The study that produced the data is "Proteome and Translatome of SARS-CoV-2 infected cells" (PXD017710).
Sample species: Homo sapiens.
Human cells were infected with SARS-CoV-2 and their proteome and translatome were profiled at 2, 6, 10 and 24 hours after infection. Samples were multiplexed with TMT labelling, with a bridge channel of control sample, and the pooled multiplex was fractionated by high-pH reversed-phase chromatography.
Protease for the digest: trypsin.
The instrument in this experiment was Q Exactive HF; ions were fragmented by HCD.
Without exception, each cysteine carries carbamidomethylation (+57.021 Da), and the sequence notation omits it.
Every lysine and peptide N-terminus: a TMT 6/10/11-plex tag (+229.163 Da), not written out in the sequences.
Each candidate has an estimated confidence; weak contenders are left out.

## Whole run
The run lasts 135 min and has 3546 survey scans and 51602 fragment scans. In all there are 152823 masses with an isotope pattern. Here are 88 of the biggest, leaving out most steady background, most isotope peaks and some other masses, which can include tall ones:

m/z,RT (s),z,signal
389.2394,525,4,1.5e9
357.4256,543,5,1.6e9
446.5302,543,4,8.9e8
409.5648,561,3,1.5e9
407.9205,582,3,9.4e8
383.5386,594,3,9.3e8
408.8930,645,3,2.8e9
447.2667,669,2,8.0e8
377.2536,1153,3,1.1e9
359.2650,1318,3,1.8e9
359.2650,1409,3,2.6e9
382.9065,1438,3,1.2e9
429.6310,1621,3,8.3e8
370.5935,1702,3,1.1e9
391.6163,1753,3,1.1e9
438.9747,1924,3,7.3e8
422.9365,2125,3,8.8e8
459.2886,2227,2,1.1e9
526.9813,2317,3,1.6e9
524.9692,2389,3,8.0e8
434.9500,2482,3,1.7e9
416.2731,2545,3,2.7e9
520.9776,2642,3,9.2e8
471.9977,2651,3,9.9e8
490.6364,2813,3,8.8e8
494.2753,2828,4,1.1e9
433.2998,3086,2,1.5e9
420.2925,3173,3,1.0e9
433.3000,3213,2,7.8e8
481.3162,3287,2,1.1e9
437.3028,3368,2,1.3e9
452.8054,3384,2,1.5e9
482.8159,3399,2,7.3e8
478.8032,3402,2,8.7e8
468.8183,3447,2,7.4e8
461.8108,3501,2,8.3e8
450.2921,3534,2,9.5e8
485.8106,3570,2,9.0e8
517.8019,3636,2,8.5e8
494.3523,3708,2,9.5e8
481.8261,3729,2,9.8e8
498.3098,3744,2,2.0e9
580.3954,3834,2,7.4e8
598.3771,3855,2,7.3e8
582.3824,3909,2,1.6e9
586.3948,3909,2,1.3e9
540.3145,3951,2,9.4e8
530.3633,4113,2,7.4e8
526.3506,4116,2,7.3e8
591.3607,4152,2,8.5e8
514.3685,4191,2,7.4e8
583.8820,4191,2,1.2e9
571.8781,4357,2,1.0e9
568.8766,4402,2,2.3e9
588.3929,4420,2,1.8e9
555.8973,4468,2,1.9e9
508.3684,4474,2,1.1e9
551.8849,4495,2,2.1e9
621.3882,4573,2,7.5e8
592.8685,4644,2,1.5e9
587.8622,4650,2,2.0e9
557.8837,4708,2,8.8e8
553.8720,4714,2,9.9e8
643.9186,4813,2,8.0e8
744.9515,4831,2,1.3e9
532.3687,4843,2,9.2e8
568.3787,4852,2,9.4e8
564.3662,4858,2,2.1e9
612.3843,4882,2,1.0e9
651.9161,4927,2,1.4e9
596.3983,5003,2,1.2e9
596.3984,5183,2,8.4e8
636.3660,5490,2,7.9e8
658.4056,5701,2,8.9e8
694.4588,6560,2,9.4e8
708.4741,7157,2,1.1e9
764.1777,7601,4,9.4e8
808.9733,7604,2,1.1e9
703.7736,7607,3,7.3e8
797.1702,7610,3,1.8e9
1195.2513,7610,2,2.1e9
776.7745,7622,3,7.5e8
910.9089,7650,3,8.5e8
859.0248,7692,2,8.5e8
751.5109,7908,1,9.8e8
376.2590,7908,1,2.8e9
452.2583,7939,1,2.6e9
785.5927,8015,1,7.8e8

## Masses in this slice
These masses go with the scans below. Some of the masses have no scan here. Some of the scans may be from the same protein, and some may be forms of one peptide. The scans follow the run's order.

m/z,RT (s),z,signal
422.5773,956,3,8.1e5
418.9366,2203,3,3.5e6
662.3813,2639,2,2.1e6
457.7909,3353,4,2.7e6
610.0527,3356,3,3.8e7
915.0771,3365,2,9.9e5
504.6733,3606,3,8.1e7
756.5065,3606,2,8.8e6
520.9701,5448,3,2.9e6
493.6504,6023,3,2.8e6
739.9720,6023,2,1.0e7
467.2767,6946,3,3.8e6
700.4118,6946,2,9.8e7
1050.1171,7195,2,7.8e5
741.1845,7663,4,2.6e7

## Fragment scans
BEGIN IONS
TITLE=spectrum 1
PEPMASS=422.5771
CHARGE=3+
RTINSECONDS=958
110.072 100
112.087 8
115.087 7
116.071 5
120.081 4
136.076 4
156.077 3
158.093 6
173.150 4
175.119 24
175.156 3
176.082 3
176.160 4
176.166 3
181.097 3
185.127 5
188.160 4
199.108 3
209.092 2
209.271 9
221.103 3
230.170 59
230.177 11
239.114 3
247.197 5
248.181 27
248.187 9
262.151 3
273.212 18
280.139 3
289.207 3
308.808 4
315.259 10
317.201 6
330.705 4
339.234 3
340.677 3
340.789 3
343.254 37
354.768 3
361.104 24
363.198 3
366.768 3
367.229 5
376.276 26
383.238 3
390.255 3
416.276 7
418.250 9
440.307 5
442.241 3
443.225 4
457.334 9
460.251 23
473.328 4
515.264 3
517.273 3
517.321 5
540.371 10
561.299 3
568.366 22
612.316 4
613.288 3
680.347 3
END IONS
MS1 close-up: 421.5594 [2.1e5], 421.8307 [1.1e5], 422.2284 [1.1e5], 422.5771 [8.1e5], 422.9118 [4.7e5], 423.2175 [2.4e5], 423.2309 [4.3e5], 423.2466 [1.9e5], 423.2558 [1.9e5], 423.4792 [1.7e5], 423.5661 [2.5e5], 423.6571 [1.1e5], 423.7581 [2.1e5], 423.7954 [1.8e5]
Fragment matches: {"y1+ +R": 175.119, "y2+ +S": 262.151, "y3+ +T": 363.198, "y4+ +P": 460.251, "y5+ +T": 561.299, "b1+ +L": 343.254, "b2+ +P": 440.307, "b3+ +Q": 568.366, "y1-NH3+": 158.093, "y4-H2O+": 442.241, "y4-NH3+": 443.225, "y6-H2O+": 680.347, "y6-H2O++": 340.677, "a1+": 315.259, "a3+": 540.371, "int(TP-H2O)": 181.097, "int(TP)": 199.108, "int(HT-H2O)": 221.103, "int(HT)": 239.114, "Imm-H": 110.072, "Imm-R-NH3": 112.087, "intact tag": 230.170}
Proposed peptide: LPQHTPTSR [0.99]
From: Lipase maturation factor 1 (LMF1, Q96S06)

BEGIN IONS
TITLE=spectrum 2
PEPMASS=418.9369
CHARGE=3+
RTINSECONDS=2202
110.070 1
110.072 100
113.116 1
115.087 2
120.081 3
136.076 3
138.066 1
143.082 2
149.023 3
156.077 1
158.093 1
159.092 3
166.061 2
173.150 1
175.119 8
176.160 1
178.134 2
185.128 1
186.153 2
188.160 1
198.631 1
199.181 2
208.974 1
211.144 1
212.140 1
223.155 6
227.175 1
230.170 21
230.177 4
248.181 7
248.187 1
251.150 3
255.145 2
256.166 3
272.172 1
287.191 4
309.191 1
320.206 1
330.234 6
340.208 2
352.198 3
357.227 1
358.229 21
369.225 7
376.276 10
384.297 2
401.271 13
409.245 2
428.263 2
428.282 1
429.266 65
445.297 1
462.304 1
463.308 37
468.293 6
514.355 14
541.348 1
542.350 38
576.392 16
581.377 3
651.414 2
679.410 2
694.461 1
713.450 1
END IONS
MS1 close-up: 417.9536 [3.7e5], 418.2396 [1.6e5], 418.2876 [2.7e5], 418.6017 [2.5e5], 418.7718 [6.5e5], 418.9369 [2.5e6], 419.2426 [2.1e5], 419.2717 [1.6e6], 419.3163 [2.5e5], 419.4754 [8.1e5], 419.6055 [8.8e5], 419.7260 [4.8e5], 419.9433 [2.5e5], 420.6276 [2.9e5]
Fragment matches: {"y1+ +K": 376.276, "y2+ +S": 463.308, "y3+ +I": 576.392, "y4+ +H": 713.450, "y4++": 357.227, "b1+ +G": 287.191, "b2+ +A": 358.229, "b3+ +A": 429.266, "b4+ +I": 542.350, "b5+ +H": 679.410, "b5++": 340.208, "y2-H2O+": 445.297, "y2-H2O++": 223.155, "a2+": 330.234, "a3+": 401.271, "a4+": 514.355, "a5+": 651.414, "int(AA-CO)": 115.087, "int(AA)": 143.082, "int(AI)": 185.128, "int(IH)": 251.150, "int(AAI)": 256.166, "Imm-H": 110.072, "intact tag": 230.170}
Proposed peptide: GAAIHISK [0.99]
From: Transport and Golgi organization protein 1 homolog (MIA3, Q5JRA6)

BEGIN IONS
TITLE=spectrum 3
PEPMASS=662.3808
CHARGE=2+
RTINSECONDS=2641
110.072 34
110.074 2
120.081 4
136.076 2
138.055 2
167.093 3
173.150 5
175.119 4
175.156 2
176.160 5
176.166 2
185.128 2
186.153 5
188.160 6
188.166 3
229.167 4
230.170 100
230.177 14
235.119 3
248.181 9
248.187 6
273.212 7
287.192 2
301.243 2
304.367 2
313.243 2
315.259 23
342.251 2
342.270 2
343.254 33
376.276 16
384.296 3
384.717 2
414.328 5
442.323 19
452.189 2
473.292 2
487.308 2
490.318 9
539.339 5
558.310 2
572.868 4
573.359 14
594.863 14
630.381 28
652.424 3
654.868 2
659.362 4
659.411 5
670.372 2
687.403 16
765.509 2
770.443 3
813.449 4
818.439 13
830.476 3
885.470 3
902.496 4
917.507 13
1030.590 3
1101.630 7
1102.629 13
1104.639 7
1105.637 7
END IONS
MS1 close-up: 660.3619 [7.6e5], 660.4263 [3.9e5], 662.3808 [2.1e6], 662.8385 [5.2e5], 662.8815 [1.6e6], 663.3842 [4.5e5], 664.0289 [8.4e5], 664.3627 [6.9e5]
Fragment matches: {"y1+ +K": 376.276, "y2+ +N": 490.318, "b1+ +I": 343.254, "b2+ +V": 442.323, "b3+ +M": 573.359, "b4+ +N": 687.403, "y2-NH3+": 473.292, "y5-CH4SO+": 818.439, "y6-CH4SO+": 917.507, "b5-CH4SO+": 770.443, "a1+": 315.259, "a2+": 414.328, "a4+": 659.411, "precursor-CH4SO++": 630.381, "intact tag": 230.170}
Proposed peptide: IVMNM(+15.99)NK [0.98]
From: Very-long-chain 3-oxoacyl-CoA reductase (HSD17B12, Q53GQ0)

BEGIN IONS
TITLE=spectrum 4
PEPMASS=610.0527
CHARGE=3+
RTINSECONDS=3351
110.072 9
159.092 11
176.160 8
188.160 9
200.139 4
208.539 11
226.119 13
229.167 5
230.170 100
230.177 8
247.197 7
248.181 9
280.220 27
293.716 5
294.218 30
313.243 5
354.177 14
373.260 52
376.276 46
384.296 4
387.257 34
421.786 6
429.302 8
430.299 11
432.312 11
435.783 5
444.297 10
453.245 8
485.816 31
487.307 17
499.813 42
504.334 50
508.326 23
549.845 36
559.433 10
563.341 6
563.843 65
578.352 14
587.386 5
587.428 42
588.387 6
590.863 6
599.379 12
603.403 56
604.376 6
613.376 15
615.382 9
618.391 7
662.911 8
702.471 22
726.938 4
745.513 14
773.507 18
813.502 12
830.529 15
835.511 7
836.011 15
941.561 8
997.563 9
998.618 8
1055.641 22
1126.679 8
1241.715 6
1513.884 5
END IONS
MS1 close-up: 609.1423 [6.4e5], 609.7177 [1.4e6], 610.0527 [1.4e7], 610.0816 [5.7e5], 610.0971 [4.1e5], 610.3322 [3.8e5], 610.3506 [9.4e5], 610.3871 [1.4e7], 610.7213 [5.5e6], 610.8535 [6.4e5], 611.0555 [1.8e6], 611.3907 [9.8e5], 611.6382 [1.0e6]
Fragment matches: {"y1+ +K": 376.276, "y2+ +Q": 504.334, "y3+ +V": 603.403, "y4+ +V": 702.471, "y5+ +Q": 830.529, "y7+ +PQ": 1055.641, "y8+ +W": 1241.715, "b1+ +K": 587.428, "b1++": 294.218, "b2+ +W": 773.507, "b2++": 387.257, "b3++ +P": 435.783, "b4+ +Q": 998.618, "b4++": 499.813, "b5+ +Q": 1126.679, "b5++": 563.843, "b6++ +V": 613.376, "b7++ +V": 662.911, "b8++ +Q": 726.938, "y2-NH3+": 487.307, "y5-NH3+": 813.502, "y6-NH3+": 941.561, "a1+": 559.433, "a2+": 745.513, "precursor-NH3+++": 604.376, "int(PQ)": 226.119, "int(PQQ)": 354.177, "int(PQQV)": 453.245, "Imm-W": 159.092, "intact tag": 230.170}
Proposed peptide: KWPQQVVQK [0.99]
From: High mobility group protein HMGI-C (HMGA2, P52926)

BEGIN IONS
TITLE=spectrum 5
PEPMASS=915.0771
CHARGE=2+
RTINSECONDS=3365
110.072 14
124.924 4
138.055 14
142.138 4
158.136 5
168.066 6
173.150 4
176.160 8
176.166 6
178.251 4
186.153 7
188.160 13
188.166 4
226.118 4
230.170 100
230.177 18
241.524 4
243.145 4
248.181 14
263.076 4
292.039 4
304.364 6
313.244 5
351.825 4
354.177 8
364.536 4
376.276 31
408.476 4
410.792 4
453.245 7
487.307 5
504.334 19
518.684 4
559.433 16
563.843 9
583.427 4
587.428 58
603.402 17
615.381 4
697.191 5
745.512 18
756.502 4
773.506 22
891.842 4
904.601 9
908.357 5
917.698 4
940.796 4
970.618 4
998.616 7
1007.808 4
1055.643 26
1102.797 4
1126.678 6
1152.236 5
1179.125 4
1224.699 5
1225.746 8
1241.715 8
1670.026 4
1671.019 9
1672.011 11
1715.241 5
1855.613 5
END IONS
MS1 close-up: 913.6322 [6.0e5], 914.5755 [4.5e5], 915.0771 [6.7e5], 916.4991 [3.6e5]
Fragment matches: {"y1+ +K": 376.276, "y2+ +Q": 504.334, "y3+ +V": 603.402, "y7+": 1055.643, "y8+ +W": 1241.715, "b1+ +K": 587.428, "b2+ +W": 773.506, "b4+ +PQ": 998.616, "b5+ +Q": 1126.678, "b5++": 563.843, "b6+ +V": 1225.746, "y2-NH3+": 487.307, "y8-NH3+": 1224.699, "a1+": 559.433, "a2+": 745.512, "a4+": 970.618, "int(PQQ)": 354.177, "int(PQQV)": 453.245, "intact tag": 230.170}
Proposed peptide: KWPQQVVQK at M+1 [0.99]
From: High mobility group protein HMGI-C (HMGA2, P52926)

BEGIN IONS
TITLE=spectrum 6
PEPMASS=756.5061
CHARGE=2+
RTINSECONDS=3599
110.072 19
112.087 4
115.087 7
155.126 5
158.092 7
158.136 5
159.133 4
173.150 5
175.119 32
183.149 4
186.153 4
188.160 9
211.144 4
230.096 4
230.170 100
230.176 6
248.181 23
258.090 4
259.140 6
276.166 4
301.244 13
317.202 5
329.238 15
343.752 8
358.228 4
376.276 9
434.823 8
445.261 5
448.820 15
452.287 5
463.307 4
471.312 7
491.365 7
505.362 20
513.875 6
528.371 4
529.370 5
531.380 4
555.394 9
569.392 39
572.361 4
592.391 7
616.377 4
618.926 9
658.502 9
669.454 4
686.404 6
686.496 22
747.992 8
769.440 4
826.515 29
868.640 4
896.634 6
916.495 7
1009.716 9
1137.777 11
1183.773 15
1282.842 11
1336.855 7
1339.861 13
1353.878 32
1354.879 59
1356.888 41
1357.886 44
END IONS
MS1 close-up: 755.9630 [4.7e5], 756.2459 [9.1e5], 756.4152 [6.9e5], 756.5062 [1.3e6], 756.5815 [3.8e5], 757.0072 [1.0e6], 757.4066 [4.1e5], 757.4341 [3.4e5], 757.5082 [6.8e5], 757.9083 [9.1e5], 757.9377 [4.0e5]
Fragment matches: {"y1+ +R": 175.119, "y2+ +T": 276.166, "y5+ +LQV": 616.377, "y7+ +PL": 826.515, "y8+ +K": 1183.773, "y8++": 592.391, "b1+ +V": 329.238, "b2+ +K": 686.496, "b4+ +PL": 896.634, "b4++": 448.820, "b5+ +L": 1009.716, "b5++": 505.362, "b6+ +Q": 1137.777, "b6++": 569.392, "b7++ +V": 618.926, "b8++ +T": 669.454, "y1-NH3+": 158.092, "y2-NH3+": 259.140, "a1+": 301.244, "a2+": 658.502, "a4+": 868.640, "precursor-NH3++": 747.992, "int(PLLQ)": 452.287, "Imm-R-NH3": 112.087, "intact tag": 230.170}
Proposed peptide: VKPLLQVTR [0.99]
From: Myosin-10 (MYH10, P35580) (or a close relative)

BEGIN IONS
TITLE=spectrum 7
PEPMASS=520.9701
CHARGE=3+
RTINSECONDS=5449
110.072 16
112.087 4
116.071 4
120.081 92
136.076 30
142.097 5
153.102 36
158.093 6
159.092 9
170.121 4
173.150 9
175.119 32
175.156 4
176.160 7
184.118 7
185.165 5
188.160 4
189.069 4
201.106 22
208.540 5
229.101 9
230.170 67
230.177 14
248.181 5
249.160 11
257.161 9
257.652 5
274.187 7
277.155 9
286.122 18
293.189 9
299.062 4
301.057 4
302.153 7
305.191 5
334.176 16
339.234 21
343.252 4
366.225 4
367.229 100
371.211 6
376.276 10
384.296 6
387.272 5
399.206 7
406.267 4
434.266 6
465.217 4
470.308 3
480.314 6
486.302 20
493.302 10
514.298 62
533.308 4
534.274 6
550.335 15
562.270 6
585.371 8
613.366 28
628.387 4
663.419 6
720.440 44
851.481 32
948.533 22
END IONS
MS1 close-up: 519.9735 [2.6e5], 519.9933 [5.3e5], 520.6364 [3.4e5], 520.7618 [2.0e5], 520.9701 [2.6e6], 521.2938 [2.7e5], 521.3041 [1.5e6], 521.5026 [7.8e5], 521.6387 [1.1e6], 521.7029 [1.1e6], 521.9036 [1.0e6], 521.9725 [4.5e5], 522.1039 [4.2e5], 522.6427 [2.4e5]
Fragment matches: {"y1+ +R": 175.119, "y2+ +V": 274.187, "y3+ +I": 387.272, "y4+ +Y": 550.335, "y5+ +L": 663.419, "y6+ +G": 720.440, "y7+ +M": 851.481, "y8+ +P": 948.533, "b1+ +H": 367.229, "b1++": 184.118, "b2+ +F": 514.298, "b2++": 257.652, "b3+ +V": 613.366, "y1-NH3+": 158.093, "y2-NH3+": 257.161, "y4-NH3+": 533.308, "a1+": 339.234, "a2+": 486.302, "a3+": 585.371, "int(MG)": 189.069, "int(PM-CO)": 201.106, "int(PM)": 229.101, "int(LY-CO)": 249.160, "int(LY)": 277.155, "int(PMG)": 286.122, "int(MGL)": 302.153, "int(GLY)": 334.176, "int(PMGL)": 399.206, "int(MGLY)": 465.217, "int(PMGLY)": 562.270, "Imm-H": 110.072, "Imm-R-NH3": 112.087, "Imm-F": 120.081, "Imm-Y": 136.076, "intact tag": 230.170}
Proposed peptide: HFVPMGLYIVR [0.99]
From: Cap-specific mRNA (nucleoside-2'-O-)-methyltransferase 1 (CMTR1, Q8N1G2)

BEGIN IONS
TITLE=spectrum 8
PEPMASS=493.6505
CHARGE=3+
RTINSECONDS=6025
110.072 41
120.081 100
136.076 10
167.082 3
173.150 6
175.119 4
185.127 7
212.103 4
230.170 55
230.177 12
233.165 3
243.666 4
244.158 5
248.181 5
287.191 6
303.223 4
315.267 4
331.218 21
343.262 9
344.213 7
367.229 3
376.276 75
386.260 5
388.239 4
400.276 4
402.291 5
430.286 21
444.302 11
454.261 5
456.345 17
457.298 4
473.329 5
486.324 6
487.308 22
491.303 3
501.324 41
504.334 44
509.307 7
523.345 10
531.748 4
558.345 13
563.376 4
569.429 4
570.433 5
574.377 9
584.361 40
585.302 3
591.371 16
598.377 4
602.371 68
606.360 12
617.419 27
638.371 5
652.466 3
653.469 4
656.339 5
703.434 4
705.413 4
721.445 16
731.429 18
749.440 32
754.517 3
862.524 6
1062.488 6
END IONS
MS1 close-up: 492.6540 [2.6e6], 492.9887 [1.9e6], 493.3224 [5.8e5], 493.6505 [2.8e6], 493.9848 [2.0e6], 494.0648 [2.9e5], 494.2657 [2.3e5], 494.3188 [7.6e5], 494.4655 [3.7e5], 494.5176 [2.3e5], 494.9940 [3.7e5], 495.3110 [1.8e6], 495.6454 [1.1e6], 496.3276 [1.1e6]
Fragment matches: {"y1+ +K": 376.276, "y2+ +Q": 504.334, "y3+ +L": 617.419, "b1+ +T": 331.218, "b2+ +V": 430.286, "b3+ +A": 501.324, "b4+ +T": 602.371, "b5+ +F": 749.440, "b6+ +I": 862.524, "y2-H2O+": 486.324, "y2-NH3+": 487.308, "y2-NH3++": 244.158, "b4-H2O+": 584.361, "b5-H2O+": 731.429, "a1+": 303.223, "a2+": 402.291, "a3+": 473.329, "a4+": 574.377, "a5+": 721.445, "Imm-F": 120.081, "intact tag": 230.170}
Proposed peptide: TVATFILQK [0.99]
From: CCR4-NOT transcription complex subunit 9 (CNOT9, Q92600)

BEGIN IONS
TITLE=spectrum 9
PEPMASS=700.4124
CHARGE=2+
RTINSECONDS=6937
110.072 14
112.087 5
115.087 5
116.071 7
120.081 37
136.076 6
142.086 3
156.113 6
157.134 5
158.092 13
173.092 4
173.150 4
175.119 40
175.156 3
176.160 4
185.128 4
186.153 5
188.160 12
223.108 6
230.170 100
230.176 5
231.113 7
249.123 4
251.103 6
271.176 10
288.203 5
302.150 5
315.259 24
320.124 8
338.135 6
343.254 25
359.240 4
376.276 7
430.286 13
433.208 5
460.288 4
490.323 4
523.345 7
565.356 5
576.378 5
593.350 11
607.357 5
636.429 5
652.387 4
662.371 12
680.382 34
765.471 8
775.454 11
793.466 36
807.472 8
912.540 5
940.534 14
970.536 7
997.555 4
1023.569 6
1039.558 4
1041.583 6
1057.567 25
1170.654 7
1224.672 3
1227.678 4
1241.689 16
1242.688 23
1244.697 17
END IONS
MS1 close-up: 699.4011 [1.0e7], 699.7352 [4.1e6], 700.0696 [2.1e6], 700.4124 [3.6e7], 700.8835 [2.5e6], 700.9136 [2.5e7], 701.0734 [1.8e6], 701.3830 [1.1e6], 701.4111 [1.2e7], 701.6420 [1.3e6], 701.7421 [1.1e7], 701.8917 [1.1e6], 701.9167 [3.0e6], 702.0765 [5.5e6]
Fragment matches: {"y1+ +R": 175.119, "y2+ +L": 288.203, "y3+ +A": 359.240, "y4+ +T": 460.288, "y5+ +F": 607.357, "y7+ +SL": 807.472, "y8+ +Y": 970.536, "y9+ +S": 1057.567, "b1+ +I": 343.254, "b2+ +S": 430.286, "b3+ +Y": 593.350, "b4+ +S": 680.382, "b5+ +L": 793.466, "b6+ +F": 940.534, "b7+ +T": 1041.583, "y1-NH3+": 158.092, "y2-NH3+": 271.176, "y9-H2O+": 1039.558, "b4-H2O+": 662.371, "b5-H2O+": 775.454, "b7-H2O+": 1023.569, "a1+": 315.259, "a3+": 565.356, "a4+": 652.387, "a5+": 765.471, "a6+": 912.540, "int(AL-CO)": 157.134, "int(TA)": 173.092, "int(AL)": 185.128, "int(SY-CO)": 223.108, "int(FT-H2O)": 231.113, "int(FT)": 249.123, "int(SY)": 251.103, "int(SYS-H2O)": 320.124, "int(SYS)": 338.135, "Imm-R-NH3": 112.087, "Imm-F": 120.081, "Imm-Y": 136.076, "intact tag": 230.170}
Proposed peptide: ISYSLFTALR [0.99]
From: Very-long-chain 3-oxoacyl-CoA reductase (HSD17B12, Q53GQ0)

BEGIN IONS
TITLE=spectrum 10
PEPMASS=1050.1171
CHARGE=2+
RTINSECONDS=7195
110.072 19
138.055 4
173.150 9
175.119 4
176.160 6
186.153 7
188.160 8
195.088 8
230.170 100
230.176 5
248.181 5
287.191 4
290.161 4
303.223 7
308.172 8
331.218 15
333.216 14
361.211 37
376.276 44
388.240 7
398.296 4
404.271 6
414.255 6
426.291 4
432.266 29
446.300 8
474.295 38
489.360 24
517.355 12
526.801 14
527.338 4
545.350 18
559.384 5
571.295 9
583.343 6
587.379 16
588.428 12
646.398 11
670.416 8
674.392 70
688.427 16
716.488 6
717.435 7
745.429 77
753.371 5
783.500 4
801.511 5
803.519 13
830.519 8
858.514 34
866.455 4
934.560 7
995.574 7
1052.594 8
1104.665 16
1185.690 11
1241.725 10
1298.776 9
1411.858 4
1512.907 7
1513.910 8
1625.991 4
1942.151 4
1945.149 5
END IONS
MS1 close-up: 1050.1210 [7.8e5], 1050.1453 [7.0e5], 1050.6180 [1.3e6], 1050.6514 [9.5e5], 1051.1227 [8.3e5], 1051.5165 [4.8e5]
Fragment matches: {"y1+ +K": 376.276, "y2+ +I": 489.360, "y3+ +V": 588.428, "y4+ +Q": 716.488, "y5+ +S": 803.519, "y6+ +M": 934.560, "y8+ +GL": 1104.665, "y9+ +H": 1241.725, "b1+ +T": 331.218, "b2+ +T": 432.266, "b3+ +I": 545.350, "b4+ +E": 674.392, "b5+ +A": 745.429, "b6+ +I": 858.514, "b7+ +H": 995.574, "b8+ +G": 1052.594, "b8++": 526.801, "b9++ +L": 583.343, "b2-H2O+": 414.255, "b3-H2O+": 527.338, "a1+": 303.223, "a2+": 404.271, "a3+": 517.355, "a4+": 646.398, "a5+": 717.435, "a6+": 830.519, "int(HG)": 195.088, "int(IHG)": 308.172, "Imm-H": 110.072, "intact tag": 230.170}
Proposed peptide: TTIEAIHGLMSQVIK [0.99]
From: COP9 signalosome complex subunit 5 (COPS5, Q92905)

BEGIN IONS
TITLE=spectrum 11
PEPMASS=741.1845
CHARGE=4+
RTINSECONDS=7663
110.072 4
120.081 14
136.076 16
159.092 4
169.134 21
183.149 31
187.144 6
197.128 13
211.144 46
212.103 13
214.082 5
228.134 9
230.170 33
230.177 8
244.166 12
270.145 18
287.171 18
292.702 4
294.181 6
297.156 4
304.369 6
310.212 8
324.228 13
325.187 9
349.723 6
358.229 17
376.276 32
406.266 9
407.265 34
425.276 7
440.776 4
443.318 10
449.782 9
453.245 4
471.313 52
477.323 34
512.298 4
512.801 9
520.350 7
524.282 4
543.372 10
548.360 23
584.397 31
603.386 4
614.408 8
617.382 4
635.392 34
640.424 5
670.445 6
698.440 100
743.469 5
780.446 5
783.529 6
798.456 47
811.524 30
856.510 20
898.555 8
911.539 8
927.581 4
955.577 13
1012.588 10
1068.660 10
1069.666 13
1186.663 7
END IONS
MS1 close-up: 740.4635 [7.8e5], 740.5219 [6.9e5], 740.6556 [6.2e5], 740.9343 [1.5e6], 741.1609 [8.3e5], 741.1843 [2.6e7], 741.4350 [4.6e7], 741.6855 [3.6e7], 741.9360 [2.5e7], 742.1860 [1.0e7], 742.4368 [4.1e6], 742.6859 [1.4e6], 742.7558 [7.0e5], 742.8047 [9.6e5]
Fragment matches: {"y1+ +K": 376.276, "y2+ +T": 477.323, "y3+ +A": 548.360, "y4+ +S": 635.392, "y5+ +Y": 798.456, "y6+ +I": 911.539, "y7+ +T": 1012.588, "b2+ +GA": 358.229, "b3+ +I": 471.313, "b4+ +L": 584.397, "b5+ +N": 698.440, "b6+ +I": 811.524, "b7+ +S": 898.555, "b11+": 1186.663, "y4-H2O+": 617.382, "y5-H2O+": 780.446, "a3+": 443.318, "a5+": 670.445, "a6+": 783.529, "int(PV-CO)": 169.134, "int(LP-CO)": 183.149, "int(PV)": 197.128, "int(LP)": 211.144, "int(LN)": 228.134, "int(PVP)": 294.181, "int(LPV)": 310.212, "int(PLL)": 324.228, "int(LPVP)": 407.265, "int(PLLT)": 425.276, "int(PVPLL)": 520.350, "Imm-Y": 136.076, "intact tag": 230.170}
Proposed peptide: GAILNISSGSGMLPVPLLTIYSATK [0.99]
From: Very-long-chain 3-oxoacyl-CoA reductase (HSD17B12, Q53GQ0)

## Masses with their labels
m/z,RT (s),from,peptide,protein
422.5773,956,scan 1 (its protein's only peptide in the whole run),LPQHTPTSR,LMF1 (rests on one peptide)
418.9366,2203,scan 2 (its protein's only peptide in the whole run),GAAIHISK,MIA3 (rests on one peptide)
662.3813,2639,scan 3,IVMNM(+15.99)NK,HSD17B12
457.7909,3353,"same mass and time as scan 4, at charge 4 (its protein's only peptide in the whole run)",KWPQQVVQK,HMGA2 (rests on one peptide)
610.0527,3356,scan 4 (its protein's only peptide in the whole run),KWPQQVVQK,HMGA2 (rests on one peptide)
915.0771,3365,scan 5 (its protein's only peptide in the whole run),KWPQQVVQK at M+1,HMGA2 (rests on one peptide)
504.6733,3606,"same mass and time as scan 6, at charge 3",VKPLLQVTR,MYH10 (or a close relative)
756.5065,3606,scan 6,VKPLLQVTR,MYH10 (or a close relative)
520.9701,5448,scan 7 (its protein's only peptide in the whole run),HFVPMGLYIVR,CMTR1 (rests on one peptide)
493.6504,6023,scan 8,TVATFILQK,CNOT9
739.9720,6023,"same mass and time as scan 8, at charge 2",TVATFILQK,CNOT9
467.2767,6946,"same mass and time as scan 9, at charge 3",ISYSLFTALR,HSD17B12
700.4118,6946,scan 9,ISYSLFTALR,HSD17B12
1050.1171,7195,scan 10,TTIEAIHGLMSQVIK,COPS5
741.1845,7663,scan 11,GAILNISSGSGMLPVPLLTIYSATK,HSD17B12

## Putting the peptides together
- Scans 3, 9 and 11: 3 peptides of Very-long-chain 3-oxoacyl-CoA reductase (HSD17B12, Q53GQ0). These scans cover residues 26-35, 182-206 and 293-299 of its 312 residues.